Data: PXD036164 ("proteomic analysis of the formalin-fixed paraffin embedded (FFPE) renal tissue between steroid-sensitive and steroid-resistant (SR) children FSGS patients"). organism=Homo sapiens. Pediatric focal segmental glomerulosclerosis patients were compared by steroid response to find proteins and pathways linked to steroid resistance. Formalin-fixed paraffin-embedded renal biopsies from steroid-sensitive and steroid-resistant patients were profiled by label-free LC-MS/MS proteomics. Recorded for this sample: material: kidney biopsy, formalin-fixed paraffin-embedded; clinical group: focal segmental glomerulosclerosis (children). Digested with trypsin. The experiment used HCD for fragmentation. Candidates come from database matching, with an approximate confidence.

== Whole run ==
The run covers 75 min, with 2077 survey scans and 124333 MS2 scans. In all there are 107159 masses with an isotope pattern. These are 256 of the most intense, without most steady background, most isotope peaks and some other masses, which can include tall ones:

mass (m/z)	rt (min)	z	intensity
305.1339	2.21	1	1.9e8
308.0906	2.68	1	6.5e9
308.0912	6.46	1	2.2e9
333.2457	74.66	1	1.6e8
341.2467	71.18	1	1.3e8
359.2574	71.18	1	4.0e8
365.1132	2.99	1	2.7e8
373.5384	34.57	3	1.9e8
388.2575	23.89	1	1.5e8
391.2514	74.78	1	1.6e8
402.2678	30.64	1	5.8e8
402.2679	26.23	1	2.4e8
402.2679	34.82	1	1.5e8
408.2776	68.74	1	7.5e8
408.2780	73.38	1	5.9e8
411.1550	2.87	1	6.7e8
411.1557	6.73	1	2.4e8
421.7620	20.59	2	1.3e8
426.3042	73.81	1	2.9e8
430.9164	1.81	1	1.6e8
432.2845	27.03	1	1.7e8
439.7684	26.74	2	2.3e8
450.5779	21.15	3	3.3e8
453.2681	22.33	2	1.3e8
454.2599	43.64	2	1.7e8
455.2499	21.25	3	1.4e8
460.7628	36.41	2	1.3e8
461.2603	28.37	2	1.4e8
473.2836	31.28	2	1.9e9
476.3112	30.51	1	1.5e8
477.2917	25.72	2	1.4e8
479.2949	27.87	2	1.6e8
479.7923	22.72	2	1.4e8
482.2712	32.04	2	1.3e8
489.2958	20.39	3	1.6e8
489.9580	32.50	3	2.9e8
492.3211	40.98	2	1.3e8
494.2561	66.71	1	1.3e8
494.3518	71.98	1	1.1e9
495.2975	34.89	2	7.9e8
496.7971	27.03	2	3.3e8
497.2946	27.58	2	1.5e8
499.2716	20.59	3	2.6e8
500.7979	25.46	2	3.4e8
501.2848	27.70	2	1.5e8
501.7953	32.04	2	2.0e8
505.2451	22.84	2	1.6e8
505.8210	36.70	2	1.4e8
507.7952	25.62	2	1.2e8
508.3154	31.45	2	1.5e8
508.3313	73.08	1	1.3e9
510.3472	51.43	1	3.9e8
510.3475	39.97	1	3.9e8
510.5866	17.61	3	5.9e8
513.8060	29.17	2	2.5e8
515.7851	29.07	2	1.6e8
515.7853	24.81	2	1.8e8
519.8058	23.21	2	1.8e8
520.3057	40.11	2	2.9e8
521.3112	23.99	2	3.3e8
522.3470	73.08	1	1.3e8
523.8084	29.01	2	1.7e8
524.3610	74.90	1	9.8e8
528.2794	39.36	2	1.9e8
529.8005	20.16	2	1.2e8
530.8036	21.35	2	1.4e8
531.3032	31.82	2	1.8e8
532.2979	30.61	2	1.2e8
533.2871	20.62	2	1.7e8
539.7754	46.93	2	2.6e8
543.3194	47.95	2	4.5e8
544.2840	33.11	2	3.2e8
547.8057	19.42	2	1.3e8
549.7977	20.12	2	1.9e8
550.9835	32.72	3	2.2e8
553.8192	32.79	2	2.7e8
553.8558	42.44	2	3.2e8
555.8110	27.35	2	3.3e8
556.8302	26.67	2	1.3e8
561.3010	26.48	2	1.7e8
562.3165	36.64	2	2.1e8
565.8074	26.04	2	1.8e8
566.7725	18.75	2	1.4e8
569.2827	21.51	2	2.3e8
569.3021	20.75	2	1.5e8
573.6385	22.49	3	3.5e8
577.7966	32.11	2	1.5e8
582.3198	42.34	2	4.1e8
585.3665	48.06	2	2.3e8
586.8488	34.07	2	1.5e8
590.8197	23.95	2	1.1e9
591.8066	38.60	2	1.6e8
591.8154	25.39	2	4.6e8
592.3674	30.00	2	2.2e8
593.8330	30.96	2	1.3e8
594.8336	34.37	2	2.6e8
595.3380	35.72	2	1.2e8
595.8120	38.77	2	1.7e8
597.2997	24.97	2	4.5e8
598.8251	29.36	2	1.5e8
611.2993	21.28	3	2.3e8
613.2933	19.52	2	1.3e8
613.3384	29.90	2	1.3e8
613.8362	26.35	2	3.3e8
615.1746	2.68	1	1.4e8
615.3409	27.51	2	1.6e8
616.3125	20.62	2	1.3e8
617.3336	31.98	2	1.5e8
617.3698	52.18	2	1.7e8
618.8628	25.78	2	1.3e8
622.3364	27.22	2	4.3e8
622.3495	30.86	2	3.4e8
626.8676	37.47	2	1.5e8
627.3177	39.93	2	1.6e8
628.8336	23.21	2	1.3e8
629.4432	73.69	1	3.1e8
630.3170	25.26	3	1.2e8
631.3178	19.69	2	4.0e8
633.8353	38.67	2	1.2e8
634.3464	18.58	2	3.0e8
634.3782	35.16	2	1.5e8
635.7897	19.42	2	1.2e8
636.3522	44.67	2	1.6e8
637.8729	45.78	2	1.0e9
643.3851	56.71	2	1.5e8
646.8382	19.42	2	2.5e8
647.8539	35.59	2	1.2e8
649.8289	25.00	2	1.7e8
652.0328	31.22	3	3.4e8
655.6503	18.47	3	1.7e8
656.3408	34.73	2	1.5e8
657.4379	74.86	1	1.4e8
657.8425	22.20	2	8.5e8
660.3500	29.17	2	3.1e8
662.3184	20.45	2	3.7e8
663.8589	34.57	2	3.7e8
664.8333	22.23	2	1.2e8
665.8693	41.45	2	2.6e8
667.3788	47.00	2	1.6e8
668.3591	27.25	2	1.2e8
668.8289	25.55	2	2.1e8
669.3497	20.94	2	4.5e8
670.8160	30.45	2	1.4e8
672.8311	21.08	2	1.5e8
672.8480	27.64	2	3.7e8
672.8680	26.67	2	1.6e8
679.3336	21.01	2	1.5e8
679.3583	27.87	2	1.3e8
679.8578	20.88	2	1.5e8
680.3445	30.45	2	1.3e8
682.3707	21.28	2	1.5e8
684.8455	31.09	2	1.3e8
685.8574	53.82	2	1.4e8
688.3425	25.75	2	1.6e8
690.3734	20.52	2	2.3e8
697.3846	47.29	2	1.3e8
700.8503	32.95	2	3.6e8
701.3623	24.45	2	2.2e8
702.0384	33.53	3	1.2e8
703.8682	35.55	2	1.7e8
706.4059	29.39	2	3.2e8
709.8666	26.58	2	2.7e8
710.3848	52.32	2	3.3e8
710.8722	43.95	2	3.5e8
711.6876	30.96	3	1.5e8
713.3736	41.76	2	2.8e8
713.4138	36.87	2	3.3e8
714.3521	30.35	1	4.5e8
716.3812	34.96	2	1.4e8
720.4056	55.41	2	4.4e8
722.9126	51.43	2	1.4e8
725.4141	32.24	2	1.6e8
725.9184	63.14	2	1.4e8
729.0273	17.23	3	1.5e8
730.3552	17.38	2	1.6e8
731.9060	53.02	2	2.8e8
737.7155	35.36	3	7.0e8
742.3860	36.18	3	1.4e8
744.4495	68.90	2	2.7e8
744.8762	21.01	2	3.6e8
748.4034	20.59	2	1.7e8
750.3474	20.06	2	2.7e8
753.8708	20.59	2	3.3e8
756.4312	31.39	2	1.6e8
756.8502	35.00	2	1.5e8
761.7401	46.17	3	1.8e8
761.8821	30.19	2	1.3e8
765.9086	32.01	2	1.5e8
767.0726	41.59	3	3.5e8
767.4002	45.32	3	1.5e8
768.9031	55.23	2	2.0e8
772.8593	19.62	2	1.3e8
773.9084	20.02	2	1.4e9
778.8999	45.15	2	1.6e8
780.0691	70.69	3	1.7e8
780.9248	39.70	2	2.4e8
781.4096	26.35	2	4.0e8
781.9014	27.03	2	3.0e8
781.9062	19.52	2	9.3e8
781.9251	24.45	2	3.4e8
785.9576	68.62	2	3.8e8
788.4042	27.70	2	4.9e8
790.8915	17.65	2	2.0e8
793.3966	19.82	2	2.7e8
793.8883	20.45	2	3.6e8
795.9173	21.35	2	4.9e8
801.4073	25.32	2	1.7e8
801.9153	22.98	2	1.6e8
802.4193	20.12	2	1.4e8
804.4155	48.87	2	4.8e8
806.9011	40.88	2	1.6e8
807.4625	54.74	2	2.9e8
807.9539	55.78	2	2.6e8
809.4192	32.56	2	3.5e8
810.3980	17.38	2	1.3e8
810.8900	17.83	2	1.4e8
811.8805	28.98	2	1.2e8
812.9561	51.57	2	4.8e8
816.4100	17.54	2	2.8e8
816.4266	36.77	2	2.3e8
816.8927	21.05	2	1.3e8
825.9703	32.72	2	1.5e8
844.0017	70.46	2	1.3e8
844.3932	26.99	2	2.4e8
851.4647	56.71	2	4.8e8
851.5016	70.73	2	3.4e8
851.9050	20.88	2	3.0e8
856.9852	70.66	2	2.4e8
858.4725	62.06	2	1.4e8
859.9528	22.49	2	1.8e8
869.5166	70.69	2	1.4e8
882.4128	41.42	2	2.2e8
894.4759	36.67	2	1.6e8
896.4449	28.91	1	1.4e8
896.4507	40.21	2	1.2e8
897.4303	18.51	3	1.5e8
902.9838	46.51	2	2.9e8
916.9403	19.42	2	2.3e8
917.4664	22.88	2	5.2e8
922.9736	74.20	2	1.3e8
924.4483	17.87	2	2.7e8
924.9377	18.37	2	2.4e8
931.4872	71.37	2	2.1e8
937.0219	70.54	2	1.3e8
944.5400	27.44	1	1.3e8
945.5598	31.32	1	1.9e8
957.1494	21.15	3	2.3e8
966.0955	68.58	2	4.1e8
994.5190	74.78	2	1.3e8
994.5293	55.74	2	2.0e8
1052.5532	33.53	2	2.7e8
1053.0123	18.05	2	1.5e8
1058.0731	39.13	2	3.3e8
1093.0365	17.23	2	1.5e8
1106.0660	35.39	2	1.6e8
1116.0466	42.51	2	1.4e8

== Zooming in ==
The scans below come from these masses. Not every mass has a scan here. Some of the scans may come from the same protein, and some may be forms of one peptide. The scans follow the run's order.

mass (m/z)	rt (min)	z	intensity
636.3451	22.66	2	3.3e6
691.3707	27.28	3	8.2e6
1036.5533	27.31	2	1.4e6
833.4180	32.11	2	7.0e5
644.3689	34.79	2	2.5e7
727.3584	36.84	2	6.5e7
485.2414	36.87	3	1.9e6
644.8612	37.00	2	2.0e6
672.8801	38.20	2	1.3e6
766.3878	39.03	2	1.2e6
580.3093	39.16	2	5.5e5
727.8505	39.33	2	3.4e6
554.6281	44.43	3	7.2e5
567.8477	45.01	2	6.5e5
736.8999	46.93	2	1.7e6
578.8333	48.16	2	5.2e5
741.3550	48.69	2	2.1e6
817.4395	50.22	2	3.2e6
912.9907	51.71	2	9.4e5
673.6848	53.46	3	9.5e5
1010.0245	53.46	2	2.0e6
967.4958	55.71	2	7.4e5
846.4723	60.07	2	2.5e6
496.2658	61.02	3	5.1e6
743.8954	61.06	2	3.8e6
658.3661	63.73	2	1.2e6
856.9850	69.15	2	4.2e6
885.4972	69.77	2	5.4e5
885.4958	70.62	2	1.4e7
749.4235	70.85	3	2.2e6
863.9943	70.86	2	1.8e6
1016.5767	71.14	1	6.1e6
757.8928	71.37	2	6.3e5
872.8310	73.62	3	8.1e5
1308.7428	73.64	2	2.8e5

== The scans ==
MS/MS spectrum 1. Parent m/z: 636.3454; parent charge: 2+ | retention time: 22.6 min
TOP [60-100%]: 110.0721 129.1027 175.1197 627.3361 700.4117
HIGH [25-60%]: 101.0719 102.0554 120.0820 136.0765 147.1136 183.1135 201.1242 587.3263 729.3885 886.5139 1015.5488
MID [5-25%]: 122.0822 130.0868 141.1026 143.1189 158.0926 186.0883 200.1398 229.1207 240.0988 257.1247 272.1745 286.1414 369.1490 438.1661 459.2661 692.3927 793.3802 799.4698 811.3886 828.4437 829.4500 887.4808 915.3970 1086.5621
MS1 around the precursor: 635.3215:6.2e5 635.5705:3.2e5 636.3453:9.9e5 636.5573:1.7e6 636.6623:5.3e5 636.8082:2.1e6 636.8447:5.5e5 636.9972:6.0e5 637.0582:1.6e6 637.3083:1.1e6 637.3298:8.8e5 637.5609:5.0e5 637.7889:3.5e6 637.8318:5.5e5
ID: QGAESVLQNGLR, 99%
Labelled peaks: a1 101.0719, imm. E 102.0554, a2 158.0926, y1 175.1197, b2 186.0883, b3-NH3 240.0988, b3 257.1247, y4 459.2661, y5 587.3263, prec-H2O++ 627.3361, y6 700.4117, y7 799.4698, y8 886.5139, y9 1015.5488

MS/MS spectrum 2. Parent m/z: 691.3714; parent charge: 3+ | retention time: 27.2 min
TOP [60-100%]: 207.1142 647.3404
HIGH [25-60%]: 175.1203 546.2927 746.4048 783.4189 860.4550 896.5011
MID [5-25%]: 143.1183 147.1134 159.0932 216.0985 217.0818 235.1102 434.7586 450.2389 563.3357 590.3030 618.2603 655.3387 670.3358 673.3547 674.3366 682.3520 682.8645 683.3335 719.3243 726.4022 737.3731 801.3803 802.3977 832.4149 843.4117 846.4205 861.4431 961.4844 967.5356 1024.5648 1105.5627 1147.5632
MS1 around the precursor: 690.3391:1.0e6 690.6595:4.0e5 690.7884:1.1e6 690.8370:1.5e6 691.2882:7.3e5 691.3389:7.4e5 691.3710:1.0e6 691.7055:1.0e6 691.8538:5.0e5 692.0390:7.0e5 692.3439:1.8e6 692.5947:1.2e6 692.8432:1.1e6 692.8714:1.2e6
ID: AGIAHLYGIAGSTNVTGDQVK, 99%
Labelled peaks: y1 147.1134, internal-TN 216.0985, b5 450.2389, y5 546.2927, b6 563.3357, y6 647.3404, b14-NH3++ 655.3387, b7 726.4022, y7 746.4048, b8 783.4189, y8-NH3 843.4117, y8 860.4550, b9 896.5011, y9 961.4844, b10 967.5356, b11 1024.5648, y11 1105.5627

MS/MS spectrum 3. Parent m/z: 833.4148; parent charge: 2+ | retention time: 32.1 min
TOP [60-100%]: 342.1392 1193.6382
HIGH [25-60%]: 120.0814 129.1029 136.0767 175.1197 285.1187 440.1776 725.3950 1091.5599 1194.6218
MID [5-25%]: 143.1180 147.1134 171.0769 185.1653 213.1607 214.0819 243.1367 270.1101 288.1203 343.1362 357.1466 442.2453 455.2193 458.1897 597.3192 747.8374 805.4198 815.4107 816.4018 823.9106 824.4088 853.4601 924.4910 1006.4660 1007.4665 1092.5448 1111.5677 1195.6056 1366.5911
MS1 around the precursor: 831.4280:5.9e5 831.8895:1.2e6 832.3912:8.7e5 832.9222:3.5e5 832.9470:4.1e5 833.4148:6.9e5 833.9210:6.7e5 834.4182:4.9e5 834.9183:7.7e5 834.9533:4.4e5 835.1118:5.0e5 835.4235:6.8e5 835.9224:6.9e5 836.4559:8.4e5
ID: unidentified

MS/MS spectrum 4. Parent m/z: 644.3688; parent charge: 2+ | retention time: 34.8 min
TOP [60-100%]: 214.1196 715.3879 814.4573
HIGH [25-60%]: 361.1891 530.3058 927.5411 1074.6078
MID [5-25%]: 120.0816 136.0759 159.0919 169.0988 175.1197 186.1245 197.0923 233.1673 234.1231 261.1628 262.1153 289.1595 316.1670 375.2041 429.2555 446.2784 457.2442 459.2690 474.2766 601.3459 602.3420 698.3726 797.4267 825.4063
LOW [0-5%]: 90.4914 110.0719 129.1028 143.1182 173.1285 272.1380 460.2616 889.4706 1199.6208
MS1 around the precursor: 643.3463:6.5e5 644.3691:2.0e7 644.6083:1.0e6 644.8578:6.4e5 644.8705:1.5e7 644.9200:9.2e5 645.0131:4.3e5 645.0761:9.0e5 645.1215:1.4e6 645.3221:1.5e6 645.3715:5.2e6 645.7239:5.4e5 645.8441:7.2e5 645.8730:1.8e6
ID: VNFLVNAAGINR, 99%
Labelled peaks: imm. F 120.0816, y1 175.1197, a2 186.1245, b2-NH3 197.0923, b2 214.1196, internal-FL-CO 233.1673, internal-FL 261.1628, y2-NH3 272.1380, y2 289.1595, b3 361.1891, internal-NFL 375.2041, a4 446.2784, b4-NH3 457.2442, y4 459.2690, b4 474.2766, y5 530.3058, y6 601.3459, y7 715.3879, y8-NH3 797.4267, y8 814.4573, y9 927.5411, y10 1074.6078

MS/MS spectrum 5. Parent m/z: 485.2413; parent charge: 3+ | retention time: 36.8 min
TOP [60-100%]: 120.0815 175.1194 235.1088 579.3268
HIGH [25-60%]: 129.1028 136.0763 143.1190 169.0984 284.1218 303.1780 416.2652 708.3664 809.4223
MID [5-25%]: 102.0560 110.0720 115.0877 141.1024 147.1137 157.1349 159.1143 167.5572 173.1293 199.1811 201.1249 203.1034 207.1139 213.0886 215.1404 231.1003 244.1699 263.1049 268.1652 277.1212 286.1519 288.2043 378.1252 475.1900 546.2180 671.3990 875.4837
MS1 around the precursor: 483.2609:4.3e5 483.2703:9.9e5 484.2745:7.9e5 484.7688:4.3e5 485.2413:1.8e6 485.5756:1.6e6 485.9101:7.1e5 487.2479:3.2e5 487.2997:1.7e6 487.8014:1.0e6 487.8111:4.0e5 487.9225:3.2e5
ID: DFDPAVTEYIQR, 99%
Labelled peaks: imm. E 102.0560, imm. F 120.0815, imm. Y 136.0763, internal-PA-CO 141.1024, internal-PA 169.0984, internal-VT-CO 173.1293, y1 175.1194, internal-VT 201.1249, internal-TE-CO 203.1034, internal-DP 213.0886, internal-TE 231.1003, a2 235.1088, b2 263.1049, internal-PAV 268.1652, y2-NH3 286.1519, y2 303.1780, b3 378.1252, y3 416.2652, b4 475.1900, b5 546.2180, y4 579.3268, y5 708.3664, y6 809.4223

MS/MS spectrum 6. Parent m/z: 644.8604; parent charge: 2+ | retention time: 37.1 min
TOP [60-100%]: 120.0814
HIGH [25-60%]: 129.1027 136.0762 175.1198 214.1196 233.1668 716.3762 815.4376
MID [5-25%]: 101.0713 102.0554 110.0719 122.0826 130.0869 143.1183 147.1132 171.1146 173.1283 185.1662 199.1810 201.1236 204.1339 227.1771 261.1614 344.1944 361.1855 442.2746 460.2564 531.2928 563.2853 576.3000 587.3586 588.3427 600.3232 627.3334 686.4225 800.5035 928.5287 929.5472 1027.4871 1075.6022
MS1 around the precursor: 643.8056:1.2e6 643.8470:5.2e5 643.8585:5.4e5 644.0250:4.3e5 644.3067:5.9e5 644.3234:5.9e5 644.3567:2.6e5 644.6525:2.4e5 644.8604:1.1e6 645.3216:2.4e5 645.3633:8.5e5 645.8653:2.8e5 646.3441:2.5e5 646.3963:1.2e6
Relative to scan 4, the neutral mass is about 0.98 Da heavier. The peaks in common include scan 4's b2, b3 and y1. Moved by the same mass: scan 4's y4 to 460.2564, y5 to 531.2928, y7 to 716.3762, y8 to 815.4376, y9 to 928.5287.
ID: VNFLVNAAGIN[+0.9840]R, 98%
Labelled peaks: imm. F 120.0814, internal-GI-CO 143.1183, internal-GI 171.1146, y1 175.1198, b2 214.1196, internal-FL-CO 233.1668, internal-FL 261.1614, b3 361.1855, y4 460.2564, y5 531.2928, y7 716.3762, y8 815.4376, y9 928.5287, y10 1075.6022

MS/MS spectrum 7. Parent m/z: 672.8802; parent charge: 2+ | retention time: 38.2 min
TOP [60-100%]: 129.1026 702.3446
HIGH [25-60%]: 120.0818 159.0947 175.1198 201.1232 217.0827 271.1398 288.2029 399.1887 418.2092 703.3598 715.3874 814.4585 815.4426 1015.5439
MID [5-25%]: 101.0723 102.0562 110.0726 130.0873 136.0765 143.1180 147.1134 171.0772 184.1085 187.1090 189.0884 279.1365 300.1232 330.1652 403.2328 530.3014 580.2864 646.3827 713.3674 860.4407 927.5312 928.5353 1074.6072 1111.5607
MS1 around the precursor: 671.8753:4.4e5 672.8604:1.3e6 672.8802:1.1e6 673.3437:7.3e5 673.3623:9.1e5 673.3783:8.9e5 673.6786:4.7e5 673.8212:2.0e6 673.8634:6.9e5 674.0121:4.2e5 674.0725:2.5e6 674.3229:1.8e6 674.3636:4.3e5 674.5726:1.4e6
Relative to scan 4, this peptide measures about 57.02 Da heavier. The peaks in common include that scan's y1, y5, y7, y8, y9 and y10. Moved by the same mass: that scan's b2 to 271.1398, b3 to 418.2092.
ID: [+57.0215]-VNFLVNAAGINR, 65%
Labelled peaks: imm. F 120.0818, a1 129.1026, y1 175.1198, b2 271.1398, b3 418.2092, y5 530.3014, y7 715.3874, y8 814.4585, b7 815.4426, y9 927.5312, y9 isotope 928.5353, y10 1074.6072

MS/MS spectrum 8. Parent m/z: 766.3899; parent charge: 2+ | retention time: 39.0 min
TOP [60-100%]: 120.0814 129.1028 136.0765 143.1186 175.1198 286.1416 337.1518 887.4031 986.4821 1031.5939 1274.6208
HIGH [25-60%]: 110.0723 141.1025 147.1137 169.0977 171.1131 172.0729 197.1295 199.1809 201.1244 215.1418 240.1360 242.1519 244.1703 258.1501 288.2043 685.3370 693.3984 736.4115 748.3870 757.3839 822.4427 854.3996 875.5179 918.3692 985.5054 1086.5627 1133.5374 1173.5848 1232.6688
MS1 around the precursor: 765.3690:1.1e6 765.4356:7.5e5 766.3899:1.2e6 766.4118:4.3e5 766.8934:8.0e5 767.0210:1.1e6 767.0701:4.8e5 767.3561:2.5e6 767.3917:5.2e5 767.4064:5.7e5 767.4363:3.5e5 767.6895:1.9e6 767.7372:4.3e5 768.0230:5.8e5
ID: SGITSTYEYLQ[+0.9840]LR, 95%
Labelled peaks: imm. Y 136.0765, y1 175.1198, b3-H2O 240.1360, b3 258.1501, y2 288.2043, y5 693.3984, prec-H2O++ 757.3839, y6 822.4427, y7 985.5054, y8 1086.5627, y9 1173.5848, y10 1274.6208

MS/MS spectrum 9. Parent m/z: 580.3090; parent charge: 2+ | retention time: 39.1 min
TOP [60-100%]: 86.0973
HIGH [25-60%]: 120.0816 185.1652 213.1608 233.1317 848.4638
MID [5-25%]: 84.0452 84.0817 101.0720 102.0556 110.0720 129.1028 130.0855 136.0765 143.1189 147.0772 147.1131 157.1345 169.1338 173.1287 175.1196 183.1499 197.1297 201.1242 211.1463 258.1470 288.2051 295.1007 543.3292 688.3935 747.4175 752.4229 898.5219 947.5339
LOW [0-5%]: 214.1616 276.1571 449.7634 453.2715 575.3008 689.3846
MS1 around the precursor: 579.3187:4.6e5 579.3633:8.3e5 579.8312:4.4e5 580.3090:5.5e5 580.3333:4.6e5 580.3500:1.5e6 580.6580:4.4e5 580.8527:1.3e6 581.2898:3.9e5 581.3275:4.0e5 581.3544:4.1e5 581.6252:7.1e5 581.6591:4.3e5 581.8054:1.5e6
ID: [+27.9949]-EHLLSYLEK, 55%
Labelled peaks: imm. E-H2O 84.0452, imm. K-NH3 84.0817, imm. L/I 86.0973, imm. E 102.0556, imm. H 110.0720, y1-H2O 129.1028, y1-NH3 130.0855, imm. Y 136.0765, y1 147.1131, y2-H2O 258.1470, y2 276.1571, b2 295.1007, y6 752.4229, y7-NH3 848.4638

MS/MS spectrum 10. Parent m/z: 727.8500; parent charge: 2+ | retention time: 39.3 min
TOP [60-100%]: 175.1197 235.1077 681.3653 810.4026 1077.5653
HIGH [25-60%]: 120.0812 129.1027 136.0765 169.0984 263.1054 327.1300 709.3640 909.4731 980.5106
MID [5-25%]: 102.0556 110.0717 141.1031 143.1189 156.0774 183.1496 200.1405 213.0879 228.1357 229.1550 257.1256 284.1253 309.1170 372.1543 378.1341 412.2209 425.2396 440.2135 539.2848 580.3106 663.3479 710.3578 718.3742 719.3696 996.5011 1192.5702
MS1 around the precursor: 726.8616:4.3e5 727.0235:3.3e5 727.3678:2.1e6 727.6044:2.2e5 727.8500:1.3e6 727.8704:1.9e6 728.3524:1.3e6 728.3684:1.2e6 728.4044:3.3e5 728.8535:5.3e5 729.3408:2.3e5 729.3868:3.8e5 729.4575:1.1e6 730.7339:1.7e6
Relative to scan 5, the neutral mass is about 0.98 Da heavier. Shared peaks include scan 5's b2, b3 and y1. Shifted by that mass: scan 5's y4 to 580.3106, y5 to 709.3640, y6 to 810.4026.
ID: DFDPAVTEYIQ[+0.9840]R, 95%
Labelled peaks: imm. E 102.0556, imm. F 120.0812, imm. Y 136.0765, internal-PA-CO 141.1031, internal-PA 169.0984, y1 175.1197, internal-DP 213.0879, a2 235.1077, b2 263.1054, internal-DPA 284.1253, b3 378.1341, y9++ 539.2848, y4 580.3106, y5 709.3640, y6 810.4026, y7 909.4731, y8 980.5106, y9 1077.5653

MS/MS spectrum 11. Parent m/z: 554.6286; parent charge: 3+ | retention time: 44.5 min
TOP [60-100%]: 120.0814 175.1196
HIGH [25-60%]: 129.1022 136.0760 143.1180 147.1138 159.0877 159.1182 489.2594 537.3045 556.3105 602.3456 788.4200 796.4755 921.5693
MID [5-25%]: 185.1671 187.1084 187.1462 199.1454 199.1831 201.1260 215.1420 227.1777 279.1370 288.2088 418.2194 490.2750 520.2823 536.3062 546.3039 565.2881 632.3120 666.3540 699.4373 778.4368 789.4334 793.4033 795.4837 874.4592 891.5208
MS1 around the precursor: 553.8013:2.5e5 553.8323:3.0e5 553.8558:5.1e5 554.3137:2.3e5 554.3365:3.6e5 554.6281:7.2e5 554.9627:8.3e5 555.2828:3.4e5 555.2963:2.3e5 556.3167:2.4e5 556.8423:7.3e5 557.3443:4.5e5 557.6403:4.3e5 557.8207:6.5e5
ID: AHPPTQLEWLAGWR, 90%
Labelled peaks: y1 175.1196, y3 418.2194, y4 489.2594, internal-PPTQL 537.3045, y5 602.3456, b6 632.3120, y6 788.4200, b8 874.4592

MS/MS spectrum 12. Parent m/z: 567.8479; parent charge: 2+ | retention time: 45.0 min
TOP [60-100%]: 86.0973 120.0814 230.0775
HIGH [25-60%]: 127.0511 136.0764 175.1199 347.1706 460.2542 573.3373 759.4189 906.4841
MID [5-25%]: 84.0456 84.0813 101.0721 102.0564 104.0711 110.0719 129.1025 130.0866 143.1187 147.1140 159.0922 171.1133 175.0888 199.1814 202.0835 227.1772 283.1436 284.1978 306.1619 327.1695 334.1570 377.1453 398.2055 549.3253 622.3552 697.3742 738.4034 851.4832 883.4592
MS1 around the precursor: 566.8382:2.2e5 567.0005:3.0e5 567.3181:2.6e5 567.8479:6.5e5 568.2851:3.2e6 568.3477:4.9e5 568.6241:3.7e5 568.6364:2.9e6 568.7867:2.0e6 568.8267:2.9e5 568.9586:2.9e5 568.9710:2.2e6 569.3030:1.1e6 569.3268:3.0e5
ID: GIILVYDITK, 90%
Labelled peaks: imm. K-NH3 84.0813, imm. L/I 86.0973, y1-H2O 129.1025, y1-NH3 130.0866, imm. Y 136.0764, a2 143.1187, y1 147.1140, b2 171.1133, b3 284.1978, y6 738.4034, y7 851.4832

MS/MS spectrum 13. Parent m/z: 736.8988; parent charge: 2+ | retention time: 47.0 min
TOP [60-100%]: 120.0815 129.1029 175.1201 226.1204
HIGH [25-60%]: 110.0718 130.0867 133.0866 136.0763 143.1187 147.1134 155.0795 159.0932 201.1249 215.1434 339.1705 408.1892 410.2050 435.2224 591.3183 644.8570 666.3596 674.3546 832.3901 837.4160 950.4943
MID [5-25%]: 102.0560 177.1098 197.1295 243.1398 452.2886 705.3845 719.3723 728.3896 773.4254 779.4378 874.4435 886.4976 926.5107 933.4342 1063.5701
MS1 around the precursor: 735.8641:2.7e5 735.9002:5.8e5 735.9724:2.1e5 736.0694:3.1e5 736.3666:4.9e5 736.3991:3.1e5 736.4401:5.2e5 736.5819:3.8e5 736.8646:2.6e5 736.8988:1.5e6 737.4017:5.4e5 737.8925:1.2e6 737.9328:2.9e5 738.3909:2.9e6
ID: [+42.0106]-AAPGALLVM[+15.9949]GVSGSGK, 99%
Labelled peaks: y1-H2O 129.1029, y1-NH3 130.0867, y1 147.1134, internal-APG 226.1204, b4 339.1705, b5 410.2050, y5 435.2224, internal-PGALL 452.2886, y7 591.3183, y14++ 644.8570, prec-NH3++ 728.3896, y9 837.4160, y10-CH4SO 886.4976, y10 950.4943, y11 1063.5701

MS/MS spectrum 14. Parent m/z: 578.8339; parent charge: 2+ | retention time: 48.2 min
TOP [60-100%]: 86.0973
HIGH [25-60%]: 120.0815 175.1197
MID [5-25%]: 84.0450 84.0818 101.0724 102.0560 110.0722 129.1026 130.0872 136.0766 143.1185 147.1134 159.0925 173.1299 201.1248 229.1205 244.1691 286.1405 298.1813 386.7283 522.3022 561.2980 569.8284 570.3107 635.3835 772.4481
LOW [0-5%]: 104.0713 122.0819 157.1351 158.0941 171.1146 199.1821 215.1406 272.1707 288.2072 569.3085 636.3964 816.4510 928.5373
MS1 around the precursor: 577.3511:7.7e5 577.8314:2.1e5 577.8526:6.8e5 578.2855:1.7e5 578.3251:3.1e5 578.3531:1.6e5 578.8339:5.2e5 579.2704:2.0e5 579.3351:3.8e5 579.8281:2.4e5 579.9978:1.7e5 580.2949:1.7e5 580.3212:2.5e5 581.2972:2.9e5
ID: [+27.9949]-SLGVHLSFIR, 85%
Labelled peaks: imm. L/I 86.0973, imm. H 110.0722, imm. F 120.0815, internal-LG-CO 143.1185, y1-NH3 158.0941, internal-LG 171.1146, y1 175.1197, a2 201.1248, b2 229.1205, b3 286.1405, y2 288.2072, y6++ 386.7283, y4 522.3022, prec-H2O++ 569.8284, prec-NH3++ 570.3107, y5 635.3835, y6 772.4481, y8 928.5373

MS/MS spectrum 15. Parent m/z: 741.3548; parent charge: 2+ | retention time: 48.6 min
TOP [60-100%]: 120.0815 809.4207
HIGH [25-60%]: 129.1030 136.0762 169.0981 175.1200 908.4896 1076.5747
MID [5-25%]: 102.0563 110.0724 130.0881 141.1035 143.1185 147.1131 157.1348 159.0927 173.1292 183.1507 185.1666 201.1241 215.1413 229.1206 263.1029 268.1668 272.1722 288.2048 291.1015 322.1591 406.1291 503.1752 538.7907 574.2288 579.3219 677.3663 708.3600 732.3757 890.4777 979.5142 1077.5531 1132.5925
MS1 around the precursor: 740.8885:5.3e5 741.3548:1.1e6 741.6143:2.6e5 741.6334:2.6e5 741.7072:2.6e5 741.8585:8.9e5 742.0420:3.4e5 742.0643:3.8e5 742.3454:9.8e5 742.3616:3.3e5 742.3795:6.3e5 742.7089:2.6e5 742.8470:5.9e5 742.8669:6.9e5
Relative to scan 5, this peptide measures about 27.99 Da heavier. Recurring here: scan 5's y1, y4, y5 and y6. Moved by the same mass: that scan's b2 to 291.1015, b3 to 406.1291, b4 to 503.1752.
ID: [+27.9949]-DFDPAVTEYIQR, 80%
Labelled peaks: imm. E 102.0563, imm. F 120.0815, imm. Y 136.0762, internal-PA-CO 141.1035, internal-PA 169.0981, internal-VT-CO 173.1292, y1 175.1200, internal-VT 201.1241, a2 263.1029, internal-PAV 268.1668, b2 291.1015, b3 406.1291, b4 503.1752, y9++ 538.7907, y4 579.3219, y5 708.3600, y6 809.4207, y7-H2O 890.4777, y7 908.4896, y8 979.5142, y9 1076.5747

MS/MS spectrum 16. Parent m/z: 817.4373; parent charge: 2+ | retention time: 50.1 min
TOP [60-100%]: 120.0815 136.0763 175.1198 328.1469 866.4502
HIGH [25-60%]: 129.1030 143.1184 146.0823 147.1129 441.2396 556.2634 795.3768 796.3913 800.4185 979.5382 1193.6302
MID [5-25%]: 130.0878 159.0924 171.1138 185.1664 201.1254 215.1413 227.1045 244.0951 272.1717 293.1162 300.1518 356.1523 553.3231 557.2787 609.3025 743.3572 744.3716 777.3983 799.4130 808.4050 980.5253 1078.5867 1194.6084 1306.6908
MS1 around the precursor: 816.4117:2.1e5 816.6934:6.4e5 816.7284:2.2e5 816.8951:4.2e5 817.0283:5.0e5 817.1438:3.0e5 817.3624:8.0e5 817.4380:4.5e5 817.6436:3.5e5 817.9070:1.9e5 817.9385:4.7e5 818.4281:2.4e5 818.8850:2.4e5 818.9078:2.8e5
ID: [+27.9949]-EAVLDVIPTDIHQR, 90%
Labelled peaks: internal-AV-CO 143.1184, internal-AV 171.1138, y1 175.1198, a3 300.1518, b3 328.1469, b4 441.2396, y4 553.3231, b5 556.2634, y7 866.4502, y8 979.5382, y9 1078.5867, y10 1193.6302, b11 1194.6084, y11 1306.6908

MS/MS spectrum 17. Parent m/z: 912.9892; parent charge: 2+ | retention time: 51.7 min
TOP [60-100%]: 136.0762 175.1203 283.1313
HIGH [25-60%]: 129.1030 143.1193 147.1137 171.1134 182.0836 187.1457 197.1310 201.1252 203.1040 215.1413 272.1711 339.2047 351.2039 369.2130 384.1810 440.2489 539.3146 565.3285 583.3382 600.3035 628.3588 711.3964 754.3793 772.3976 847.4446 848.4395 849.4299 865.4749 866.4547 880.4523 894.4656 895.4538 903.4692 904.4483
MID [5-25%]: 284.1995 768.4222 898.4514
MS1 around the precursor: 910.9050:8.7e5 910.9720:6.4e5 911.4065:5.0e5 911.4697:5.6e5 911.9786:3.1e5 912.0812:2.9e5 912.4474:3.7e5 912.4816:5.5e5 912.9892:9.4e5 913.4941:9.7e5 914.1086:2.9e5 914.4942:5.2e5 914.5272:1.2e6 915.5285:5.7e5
ID: AVLSSVATGSSPGITLTTY, 99%
Labelled peaks: imm. Y 136.0762, a2 143.1193, b2 171.1134, y1 182.0836, y2 283.1313, b3 284.1995, y3 384.1810, b5-H2O 440.2489, y6 711.3964, y7 768.4222, y8 865.4749

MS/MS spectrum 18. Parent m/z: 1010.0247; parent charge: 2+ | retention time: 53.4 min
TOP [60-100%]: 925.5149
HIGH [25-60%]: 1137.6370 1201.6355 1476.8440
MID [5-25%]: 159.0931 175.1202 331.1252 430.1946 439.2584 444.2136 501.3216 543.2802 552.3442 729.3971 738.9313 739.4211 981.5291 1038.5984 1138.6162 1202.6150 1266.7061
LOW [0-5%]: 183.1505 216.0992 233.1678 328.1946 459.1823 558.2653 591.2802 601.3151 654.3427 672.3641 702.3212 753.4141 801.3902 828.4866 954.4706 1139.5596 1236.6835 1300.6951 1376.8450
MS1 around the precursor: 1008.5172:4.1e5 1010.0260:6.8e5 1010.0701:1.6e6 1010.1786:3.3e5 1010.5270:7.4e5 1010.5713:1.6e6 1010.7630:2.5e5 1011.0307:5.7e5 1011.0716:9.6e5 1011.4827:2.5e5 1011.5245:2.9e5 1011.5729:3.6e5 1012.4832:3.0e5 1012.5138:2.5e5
ID: FISNEQVPM[+15.9949]EVIDNVIR, 90%
Labelled peaks: y1 175.1202, a2 233.1678, y4 501.3216, b5 591.2802, y10++ 601.3151, b6-NH3 702.3212, b7-NH3 801.3902, y7 828.4866, y10-CH4SO 1137.6370, y10 1201.6355, y11 1300.6951

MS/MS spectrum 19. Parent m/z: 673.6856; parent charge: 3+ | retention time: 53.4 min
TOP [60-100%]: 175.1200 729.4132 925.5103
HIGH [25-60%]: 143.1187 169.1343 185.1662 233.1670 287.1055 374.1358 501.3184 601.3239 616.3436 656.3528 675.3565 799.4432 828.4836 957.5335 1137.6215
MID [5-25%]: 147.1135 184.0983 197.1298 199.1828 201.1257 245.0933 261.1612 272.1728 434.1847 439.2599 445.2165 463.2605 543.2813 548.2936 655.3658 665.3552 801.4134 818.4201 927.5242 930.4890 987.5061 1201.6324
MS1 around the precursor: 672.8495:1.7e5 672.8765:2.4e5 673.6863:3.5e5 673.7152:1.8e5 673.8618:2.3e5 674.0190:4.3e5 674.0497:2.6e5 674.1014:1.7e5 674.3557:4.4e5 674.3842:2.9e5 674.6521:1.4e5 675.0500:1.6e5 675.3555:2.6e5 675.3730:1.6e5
Same neutral mass as scan 18, at another charge and at about the same time. Recurring here: scan 18's y1, y4, y7, y10 and y10++.
ID: FISNEQVPM[+15.9949]EVIDNVIR, 99%
Labelled peaks: y1 175.1200, a2 233.1670, b2 261.1612, b4-NH3 445.2165, y4 501.3184, y10++ 601.3239, y5 616.3436, y6 729.4132, b7 818.4201, y7 828.4836, y8 957.5335, y10 1201.6324

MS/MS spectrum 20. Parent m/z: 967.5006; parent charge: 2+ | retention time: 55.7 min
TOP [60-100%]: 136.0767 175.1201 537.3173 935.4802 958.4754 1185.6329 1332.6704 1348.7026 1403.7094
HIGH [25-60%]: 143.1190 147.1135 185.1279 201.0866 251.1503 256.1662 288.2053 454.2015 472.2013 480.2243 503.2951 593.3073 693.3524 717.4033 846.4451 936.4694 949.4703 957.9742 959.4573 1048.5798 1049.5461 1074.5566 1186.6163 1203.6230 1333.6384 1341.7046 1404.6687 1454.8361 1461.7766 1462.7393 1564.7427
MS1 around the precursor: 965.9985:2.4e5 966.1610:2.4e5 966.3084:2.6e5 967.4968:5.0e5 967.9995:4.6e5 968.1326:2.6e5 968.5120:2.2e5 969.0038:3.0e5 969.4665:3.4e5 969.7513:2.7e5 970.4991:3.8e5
ID: GPEGVPGERGLPGEGFPGPK, 65% / LLAALM[+15.9949]DDEVGSGEDLLR as its M+1 isotope, 5%
Different peptides fit this precursor.
Labelled peaks, taking the likeliest candidate: y1 147.1135, b13-H2O++ 593.3073, b10 936.4694, b11 1049.5461, b13-NH3 1186.6163, b13 1203.6230, b14 1332.6704

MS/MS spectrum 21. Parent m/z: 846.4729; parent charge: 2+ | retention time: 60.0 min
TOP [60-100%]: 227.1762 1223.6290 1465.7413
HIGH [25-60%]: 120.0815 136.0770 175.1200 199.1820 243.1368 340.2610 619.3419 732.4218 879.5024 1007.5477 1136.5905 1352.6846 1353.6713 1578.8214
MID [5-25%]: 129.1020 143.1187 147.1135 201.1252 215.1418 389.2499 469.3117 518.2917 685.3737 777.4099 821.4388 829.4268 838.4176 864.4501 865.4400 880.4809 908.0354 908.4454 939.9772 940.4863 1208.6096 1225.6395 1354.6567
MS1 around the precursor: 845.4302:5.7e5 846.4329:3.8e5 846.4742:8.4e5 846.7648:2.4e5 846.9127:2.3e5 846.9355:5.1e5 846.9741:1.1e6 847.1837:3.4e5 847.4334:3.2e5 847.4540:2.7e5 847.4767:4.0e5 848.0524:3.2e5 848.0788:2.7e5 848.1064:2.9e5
ID: unknown

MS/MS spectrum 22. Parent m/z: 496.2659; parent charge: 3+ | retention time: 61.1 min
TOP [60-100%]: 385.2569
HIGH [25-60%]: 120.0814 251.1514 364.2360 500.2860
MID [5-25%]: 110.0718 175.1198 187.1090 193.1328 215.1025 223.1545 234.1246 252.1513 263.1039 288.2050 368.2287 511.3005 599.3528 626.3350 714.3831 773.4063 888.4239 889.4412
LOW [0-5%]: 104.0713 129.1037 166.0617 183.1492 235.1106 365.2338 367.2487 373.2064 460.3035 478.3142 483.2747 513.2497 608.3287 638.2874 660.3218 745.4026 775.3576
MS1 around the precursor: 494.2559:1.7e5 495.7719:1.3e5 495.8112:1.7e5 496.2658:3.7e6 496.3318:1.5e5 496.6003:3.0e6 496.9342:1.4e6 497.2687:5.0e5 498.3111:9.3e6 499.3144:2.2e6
ID: LHIFDFDVDPLR, 99%
Labelled peaks: imm. H 110.0718, imm. F 120.0814, y1 175.1198, internal-DV-CO 187.1090, y3++ 193.1328, internal-DV 215.1025, a2 223.1545, internal-FD-CO 235.1106, b2 251.1514, internal-FD 263.1039, y2 288.2050, b3 364.2360, y3-H2O 367.2487, y3-NH3 368.2287, y3 385.2569, y4 500.2860, b4 511.3005, internal-HIFD 513.2497, y5 599.3528, b5-H2O 608.3287, b5 626.3350, y6 714.3831, a6 745.4026, b6 773.4063, b7 888.4239

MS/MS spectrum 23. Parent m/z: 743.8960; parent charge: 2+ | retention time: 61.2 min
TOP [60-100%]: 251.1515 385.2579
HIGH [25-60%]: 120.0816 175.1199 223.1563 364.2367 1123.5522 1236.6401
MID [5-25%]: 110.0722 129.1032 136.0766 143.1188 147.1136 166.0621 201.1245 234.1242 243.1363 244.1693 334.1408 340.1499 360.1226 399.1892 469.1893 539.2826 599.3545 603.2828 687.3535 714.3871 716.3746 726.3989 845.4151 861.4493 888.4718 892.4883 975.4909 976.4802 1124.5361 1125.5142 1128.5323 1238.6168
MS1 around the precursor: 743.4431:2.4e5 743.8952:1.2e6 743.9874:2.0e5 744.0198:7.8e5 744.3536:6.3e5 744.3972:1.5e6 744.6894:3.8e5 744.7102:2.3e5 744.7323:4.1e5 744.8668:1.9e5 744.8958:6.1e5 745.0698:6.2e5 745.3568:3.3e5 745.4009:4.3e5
Same neutral mass as scan 22, at another charge and at about the same time. Shared peaks include that scan's b2, b3, y1, y3, y5 and y6.
ID: LHIFDFDVDPLR, 99%
Labelled peaks: imm. H 110.0722, imm. F 120.0816, y1 175.1199, a2 223.1563, b2 251.1515, b3 364.2367, y3 385.2579, y5 599.3545, y11++ 687.3535, y6 714.3871, y7 861.4493, y8 976.4802, y9 1123.5522, y10 1236.6401

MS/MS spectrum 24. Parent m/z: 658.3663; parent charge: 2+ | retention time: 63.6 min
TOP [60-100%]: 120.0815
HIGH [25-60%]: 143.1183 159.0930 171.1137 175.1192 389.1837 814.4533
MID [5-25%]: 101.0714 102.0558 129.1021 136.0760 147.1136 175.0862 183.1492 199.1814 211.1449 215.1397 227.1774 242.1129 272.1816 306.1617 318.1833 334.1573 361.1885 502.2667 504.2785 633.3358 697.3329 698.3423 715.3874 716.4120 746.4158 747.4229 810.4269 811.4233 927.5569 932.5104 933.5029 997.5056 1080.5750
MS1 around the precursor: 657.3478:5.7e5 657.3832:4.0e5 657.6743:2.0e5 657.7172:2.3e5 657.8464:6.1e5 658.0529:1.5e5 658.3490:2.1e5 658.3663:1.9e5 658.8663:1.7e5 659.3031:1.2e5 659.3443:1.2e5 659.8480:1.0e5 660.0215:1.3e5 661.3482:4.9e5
ID: [+27.9949]-VNFLVNAAGINR, 40%
Labelled peaks: imm. F 120.0815, y1 175.1192, b2 242.1129, a3 361.1885, b3 389.1837, b4 502.2667, b6-NH3 698.3423, b6 715.3874, y8 814.4533

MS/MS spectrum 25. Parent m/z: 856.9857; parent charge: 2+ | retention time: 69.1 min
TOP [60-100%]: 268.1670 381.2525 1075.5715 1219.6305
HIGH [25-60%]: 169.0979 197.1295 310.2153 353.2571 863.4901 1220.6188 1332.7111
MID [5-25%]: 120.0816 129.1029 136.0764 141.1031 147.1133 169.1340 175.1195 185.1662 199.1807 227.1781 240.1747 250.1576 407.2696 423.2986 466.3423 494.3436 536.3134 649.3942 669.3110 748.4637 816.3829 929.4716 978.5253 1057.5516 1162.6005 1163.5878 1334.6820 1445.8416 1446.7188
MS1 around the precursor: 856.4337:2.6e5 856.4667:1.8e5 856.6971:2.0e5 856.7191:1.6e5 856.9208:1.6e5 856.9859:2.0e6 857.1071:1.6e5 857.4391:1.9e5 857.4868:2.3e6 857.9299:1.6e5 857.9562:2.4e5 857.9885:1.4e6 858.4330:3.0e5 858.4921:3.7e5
ID: APVILGSPDDVLEFLK, 99%
Labelled peaks: imm. F 120.0816, y1-H2O 129.1029, a2 141.1031, y1 147.1133, b2 169.0979, internal-PV-CO 169.1340, internal-PV 197.1295, internal-IL-CO 199.1807, internal-IL 227.1781, a3 240.1747, b3-H2O 250.1576, b3 268.1670, internal-PVI 310.2153, a4 353.2571, b4 381.2525, y3 407.2696, internal-PVIL 423.2986, y4 536.3134, y5 649.3942, internal-PDDVLE 669.3110, y6 748.4637, y7 863.4901, y8 978.5253, y9-H2O 1057.5516, y9 1075.5715, y10 1162.6005, y11 1219.6305, y12 1332.7111

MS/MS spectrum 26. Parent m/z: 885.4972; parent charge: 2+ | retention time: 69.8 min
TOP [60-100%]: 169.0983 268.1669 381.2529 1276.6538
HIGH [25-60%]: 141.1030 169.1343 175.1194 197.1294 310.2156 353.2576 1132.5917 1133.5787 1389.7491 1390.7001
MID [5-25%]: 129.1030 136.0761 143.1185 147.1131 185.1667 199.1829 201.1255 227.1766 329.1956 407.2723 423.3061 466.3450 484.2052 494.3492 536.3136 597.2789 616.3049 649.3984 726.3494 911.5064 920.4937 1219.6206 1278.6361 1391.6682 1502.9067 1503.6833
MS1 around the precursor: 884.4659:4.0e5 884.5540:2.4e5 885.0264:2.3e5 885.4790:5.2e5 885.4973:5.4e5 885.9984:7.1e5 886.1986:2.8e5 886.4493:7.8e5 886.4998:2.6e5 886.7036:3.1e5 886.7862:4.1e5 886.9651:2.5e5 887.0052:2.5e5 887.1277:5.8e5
ID: APVILGSPDD[+57.0215]VLEFLK, 35% / APVILGSPD[+57.0215]DVLEFLK, 35%
The fragments leave the site open.
Labelled peaks, taking the likeliest candidate: y1-H2O 129.1030, a2 141.1030, y1 147.1131, b2 169.0983, internal-PV-CO 169.1343, internal-PV 197.1294, internal-IL-CO 199.1829, internal-IL 227.1766, b3 268.1669, internal-PVI 310.2156, a4 353.2576, b4 381.2529, y3 407.2723, internal-PDD[+57.0215]V 484.2052, y4 536.3136, y5 649.3984, y7 920.4937, y9 1132.5917, y10 1219.6206, y11 1276.6538, y12 1389.7491

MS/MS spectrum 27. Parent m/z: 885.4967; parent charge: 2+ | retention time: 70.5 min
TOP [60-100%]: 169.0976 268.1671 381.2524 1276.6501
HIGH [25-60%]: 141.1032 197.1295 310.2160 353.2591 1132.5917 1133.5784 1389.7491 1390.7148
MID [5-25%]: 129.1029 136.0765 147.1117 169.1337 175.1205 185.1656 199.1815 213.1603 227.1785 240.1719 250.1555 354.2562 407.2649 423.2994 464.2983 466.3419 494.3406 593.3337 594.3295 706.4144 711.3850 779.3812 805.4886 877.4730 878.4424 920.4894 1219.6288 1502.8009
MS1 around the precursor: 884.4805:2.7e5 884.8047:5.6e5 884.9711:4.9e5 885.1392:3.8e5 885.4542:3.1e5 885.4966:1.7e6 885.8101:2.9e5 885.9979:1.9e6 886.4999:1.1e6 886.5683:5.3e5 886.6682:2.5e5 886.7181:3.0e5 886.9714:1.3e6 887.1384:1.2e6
Compared with scan 25, the neutral mass is about 57.02 Da heavier. Recurring here: scan 25's b2, b3, b4, y1 and y3. Shifted by that mass: scan 25's y4 to 593.3337, y5 to 706.4144, y6 to 805.4886, y9 to 1132.5917, y10 to 1219.6288.
ID: APVILGSPDDVLE[+57.0215]FLK, 90%
Labelled peaks: y1-H2O 129.1029, a2 141.1032, y1 147.1117, b2 169.0976, internal-PV-CO 169.1337, internal-VI-CO 185.1656, internal-PV 197.1295, internal-IL-CO 199.1815, internal-VI 213.1603, internal-IL 227.1785, a3 240.1719, b3-H2O 250.1555, b3 268.1671, internal-PVI 310.2160, a4 353.2591, b4 381.2524, y3 407.2649, internal-PVIL 423.2994, a5 466.3419, b5 494.3406, y4 593.3337, y5 706.4144, y6 805.4886, y9 1132.5917, y10 1219.6288, y11 1276.6501, y12 1389.7491, y13 1502.8009

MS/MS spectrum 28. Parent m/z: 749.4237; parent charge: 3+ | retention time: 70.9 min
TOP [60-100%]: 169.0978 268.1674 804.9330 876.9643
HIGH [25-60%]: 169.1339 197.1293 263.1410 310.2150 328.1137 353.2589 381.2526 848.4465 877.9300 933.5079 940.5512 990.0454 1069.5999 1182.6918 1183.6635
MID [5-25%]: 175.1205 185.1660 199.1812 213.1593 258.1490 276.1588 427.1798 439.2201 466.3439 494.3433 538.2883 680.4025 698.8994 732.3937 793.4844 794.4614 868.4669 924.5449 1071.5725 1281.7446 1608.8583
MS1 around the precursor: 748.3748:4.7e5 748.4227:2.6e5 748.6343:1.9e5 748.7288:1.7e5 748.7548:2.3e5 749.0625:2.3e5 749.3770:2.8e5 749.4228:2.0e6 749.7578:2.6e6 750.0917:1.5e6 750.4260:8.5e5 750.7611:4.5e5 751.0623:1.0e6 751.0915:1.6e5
Against scan 27, this peptide measures about 476.27 Da heavier. Shared peaks include scan 27's b2, b3, b4 and b5. Moved by the same mass: that scan's y4 to 1069.5999 (y8 here), y5 to 1182.6918 (y9 here), y6 to 1281.7446 (y10 here), y9 to 1608.8583 (y13 here).
ID: APVILGSPDDVLEFLK[+14.0157]VYEK, 90%
Labelled peaks: b2 169.0978, internal-PV-CO 169.1339, internal-VI-CO 185.1660, internal-PV 197.1293, internal-VI 213.1593, y2-H2O 258.1490, internal-VY 263.1410, b3 268.1674, y2 276.1588, internal-PVI 310.2150, internal-PDD 328.1137, a4 353.2589, b4 381.2526, y3 439.2201, a5 466.3439, b5 494.3433, y4 538.2883, y5 680.4025, y11++ 698.8994, y6 793.4844, y13++ 804.9330, y14++ 848.4465, y15++ 876.9643, y16++ 933.5079, y7 940.5512, y17++ 990.0454, y8 1069.5999, y9 1182.6918, y10 1281.7446, y13 1608.8583

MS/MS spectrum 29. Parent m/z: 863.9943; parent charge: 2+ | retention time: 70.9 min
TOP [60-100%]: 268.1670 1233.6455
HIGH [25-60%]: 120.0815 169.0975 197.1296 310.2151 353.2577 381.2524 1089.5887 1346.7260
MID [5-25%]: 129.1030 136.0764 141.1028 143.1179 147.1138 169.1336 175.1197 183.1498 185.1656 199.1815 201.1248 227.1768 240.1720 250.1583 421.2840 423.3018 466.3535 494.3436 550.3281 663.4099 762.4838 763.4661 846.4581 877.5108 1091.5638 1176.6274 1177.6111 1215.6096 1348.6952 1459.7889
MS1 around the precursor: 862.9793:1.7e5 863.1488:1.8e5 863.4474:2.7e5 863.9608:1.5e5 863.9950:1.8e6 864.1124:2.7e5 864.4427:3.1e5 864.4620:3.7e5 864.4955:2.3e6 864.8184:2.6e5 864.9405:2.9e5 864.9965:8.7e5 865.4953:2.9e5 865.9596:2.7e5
ID: APVILGSPDDVLEFLK[+14.0157], 25% / APVILGSPDDVLE[+14.0157]FLK, 15%
The fragments leave the site open.
Labelled peaks, taking the likeliest candidate: imm. F 120.0815, a2 141.1028, y1-H2O 143.1179, b2 169.0975, internal-PV-CO 169.1336, internal-PV 197.1296, internal-IL-CO 199.1815, internal-IL 227.1768, a3 240.1720, b3-H2O 250.1583, b3 268.1670, internal-PVI 310.2151, a4 353.2577, b4 381.2524, y3 421.2840, internal-PVIL 423.3018, b5 494.3436, y4 550.3281, y5 663.4099, y6 762.4838, y7 877.5108, y9 1089.5887, y10 1176.6274, y11 1233.6455, y12 1346.7260

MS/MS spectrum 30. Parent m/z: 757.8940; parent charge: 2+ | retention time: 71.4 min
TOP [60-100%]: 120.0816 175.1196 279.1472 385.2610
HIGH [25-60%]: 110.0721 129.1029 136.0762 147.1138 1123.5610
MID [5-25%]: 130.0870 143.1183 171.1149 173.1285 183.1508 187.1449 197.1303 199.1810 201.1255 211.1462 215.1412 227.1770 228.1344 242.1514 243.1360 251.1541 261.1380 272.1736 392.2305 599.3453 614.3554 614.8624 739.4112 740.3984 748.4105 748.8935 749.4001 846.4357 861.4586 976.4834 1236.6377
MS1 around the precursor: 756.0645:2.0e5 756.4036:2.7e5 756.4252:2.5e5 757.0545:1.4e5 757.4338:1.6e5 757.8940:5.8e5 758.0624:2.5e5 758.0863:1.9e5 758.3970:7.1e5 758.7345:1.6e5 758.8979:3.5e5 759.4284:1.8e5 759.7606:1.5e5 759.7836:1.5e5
Against scan 23, the neutral mass is about 28.00 Da heavier. The peaks in common include scan 23's y1, y3, y5, y7, y8, y9 and y10. Shifted by that mass: scan 23's b2 to 279.1472, b3 to 392.2305.
ID: [+27.9949]-LHIFDFDVDPLR, 85%
Labelled peaks: imm. H 110.0721, imm. F 120.0816, y1 175.1196, internal-PL-CO 183.1508, internal-PL 211.1462, a2 251.1541, b2-H2O 261.1380, b2 279.1472, y3 385.2610, b3 392.2305, y5 599.3453, prec-H2O++ 748.8935, prec-H2O++ isotope 749.4001, y7 861.4586, y8 976.4834, y9 1123.5610, y10 1236.6377

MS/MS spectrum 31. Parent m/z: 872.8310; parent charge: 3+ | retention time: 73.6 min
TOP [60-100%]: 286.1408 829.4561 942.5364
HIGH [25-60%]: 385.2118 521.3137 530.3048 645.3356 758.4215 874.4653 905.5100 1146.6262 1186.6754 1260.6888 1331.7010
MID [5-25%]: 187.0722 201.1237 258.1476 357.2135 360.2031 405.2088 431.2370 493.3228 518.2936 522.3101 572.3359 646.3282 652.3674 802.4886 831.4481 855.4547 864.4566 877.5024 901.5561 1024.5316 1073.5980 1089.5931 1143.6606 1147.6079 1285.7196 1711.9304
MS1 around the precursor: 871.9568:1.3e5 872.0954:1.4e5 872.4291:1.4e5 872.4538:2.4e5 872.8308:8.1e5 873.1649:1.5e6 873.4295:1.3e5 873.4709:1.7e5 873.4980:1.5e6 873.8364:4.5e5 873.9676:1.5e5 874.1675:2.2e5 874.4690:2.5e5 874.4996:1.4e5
ID: GEVVPLGPGVPALVANGFLALDVAANR, 99%
Labelled peaks: b2 187.0722, a3 258.1476, b3 286.1408, a4 357.2135, y3 360.2031, b4 385.2118, y4 431.2370, y5 530.3048, y6 645.3356, b7 652.3674, y7 758.4215, y8 829.4561, b10 905.5100, y9 942.5364, b12 1073.5980, y10 1089.5931, y11 1146.6262, b13 1186.6754, y12 1260.6888, y13 1331.7010, y17 1711.9304

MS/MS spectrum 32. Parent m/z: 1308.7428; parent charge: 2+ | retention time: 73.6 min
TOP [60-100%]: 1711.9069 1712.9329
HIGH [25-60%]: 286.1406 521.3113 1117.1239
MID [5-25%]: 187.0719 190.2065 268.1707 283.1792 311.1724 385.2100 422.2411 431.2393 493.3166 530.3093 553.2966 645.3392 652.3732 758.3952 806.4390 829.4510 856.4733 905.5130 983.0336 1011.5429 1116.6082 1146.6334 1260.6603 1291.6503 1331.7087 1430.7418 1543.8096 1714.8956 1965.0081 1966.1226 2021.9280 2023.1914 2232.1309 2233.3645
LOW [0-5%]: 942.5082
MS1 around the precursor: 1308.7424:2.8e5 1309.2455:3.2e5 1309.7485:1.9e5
The same neutral mass as scan 31, at another charge and at about the same time. The peaks in common include scan 31's b7, b10, y4, y5, y6, y8, y11 and y13.
ID: GEVVPLGPGVPALVANGFLALDVAANR, 99%
Labelled peaks: b2 187.0719, b3 286.1406, internal-GPGV 311.1724, b4 385.2100, internal-PLGPG 422.2411, y4 431.2393, internal-PLGPGV 521.3113, y5 530.3093, y6 645.3392, b7 652.3732, b9 806.4390, y8 829.4510, y17++ 856.4733, b10 905.5130, y20++ 983.0336, y21++ 1011.5429, y23++ 1116.6082, y11 1146.6334, y12 1260.6603, y13 1331.7087

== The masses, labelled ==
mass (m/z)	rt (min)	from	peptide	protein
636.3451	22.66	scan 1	QGAESVLQNGLR	SLC5A12
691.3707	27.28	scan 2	AGIAHLYGIAGSTNVTGDQVK	FBP1
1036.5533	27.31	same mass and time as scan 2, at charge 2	AGIAHLYGIAGSTNVTGDQVK	FBP1
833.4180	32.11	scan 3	unknown	-
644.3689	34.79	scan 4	VNFLVNAAGINR	CBR4
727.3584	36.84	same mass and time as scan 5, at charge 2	DFDPAVTEYIQR	FBP1
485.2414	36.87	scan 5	DFDPAVTEYIQR	FBP1
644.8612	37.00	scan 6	VNFLVNAAGIN[+0.9840]R	CBR4
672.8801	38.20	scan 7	[+57.0215]-VNFLVNAAGINR (uncertain)	CBR4, if the peptide is right
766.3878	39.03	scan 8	SGITSTYEYLQ[+0.9840]LR	SLC5A12
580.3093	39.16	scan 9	[+27.9949]-EHLLSYLEK (uncertain)	TMOD3, if the peptide is right
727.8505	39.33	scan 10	DFDPAVTEYIQ[+0.9840]R	FBP1
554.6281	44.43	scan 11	AHPPTQLEWLAGWR	MYO15B
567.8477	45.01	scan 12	GIILVYDITK	RAB12
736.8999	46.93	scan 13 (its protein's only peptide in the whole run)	[+42.0106]-AAPGALLVM[+15.9949]GVSGSGK	IDNK (rests on one peptide)
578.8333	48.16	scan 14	[+27.9949]-SLGVHLSFIR	ARFGAP3 (or a close relative)
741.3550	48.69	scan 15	[+27.9949]-DFDPAVTEYIQR (uncertain)	FBP1, if the peptide is right
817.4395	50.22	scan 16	[+27.9949]-EAVLDVIPTDIHQR	FBP1
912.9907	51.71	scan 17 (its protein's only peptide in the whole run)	AVLSSVATGSSPGITLTTY	SLC47A2 (rests on one peptide)
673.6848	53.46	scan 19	FISNEQVPM[+15.9949]EVIDNVIR	IYD
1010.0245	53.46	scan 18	FISNEQVPM[+15.9949]EVIDNVIR	IYD
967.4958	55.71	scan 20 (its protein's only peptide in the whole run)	GPEGVPGERGLPGEGFPGPK (uncertain)	COL28A1, if the peptide is right (rests on one peptide)
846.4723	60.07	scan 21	unknown	-
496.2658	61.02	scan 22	LHIFDFDVDPLR	SLC5A12
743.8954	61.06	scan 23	LHIFDFDVDPLR	SLC5A12
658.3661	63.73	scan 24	[+27.9949]-VNFLVNAAGINR (only a guess)	CBR4, if the peptide is right
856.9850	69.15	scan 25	APVILGSPDDVLEFLK	FBP1
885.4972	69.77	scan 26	APVILGSPDD[+57.0215]VLEFLK (only a guess)	FBP1, if the peptide is right
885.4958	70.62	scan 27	APVILGSPDDVLE[+57.0215]FLK	FBP1
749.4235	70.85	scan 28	APVILGSPDDVLEFLK[+14.0157]VYEK	FBP1
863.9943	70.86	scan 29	APVILGSPDDVLEFLK[+14.0157] (only a guess)	FBP1, if the peptide is right
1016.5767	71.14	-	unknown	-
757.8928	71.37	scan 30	[+27.9949]-LHIFDFDVDPLR	SLC5A12
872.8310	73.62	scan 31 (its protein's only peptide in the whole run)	GEVVPLGPGVPALVANGFLALDVAANR	KIAA2013 (rests on one peptide)
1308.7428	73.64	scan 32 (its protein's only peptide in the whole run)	GEVVPLGPGVPALVANGFLALDVAANR	KIAA2013 (rests on one peptide)

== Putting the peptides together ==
- Scans 1, 8, 22, 23 and 30: 3 peptides of Sodium-coupled monocarboxylate transporter 2 (SLC5A12, Q1EHB4). These scans cover residues 106-118, 223-234 and 580-591 of its 618 residues.
- Scans 2, 5, 10, 16, 25, 27 and 28: 5 peptides of Fructose-1,6-bisphosphatase 1 (FBP1, P09467). These scans cover residues 52-72, 219-230 and 301-334 of its 338 residues. Scans 15, 26 and 29 may belong here too.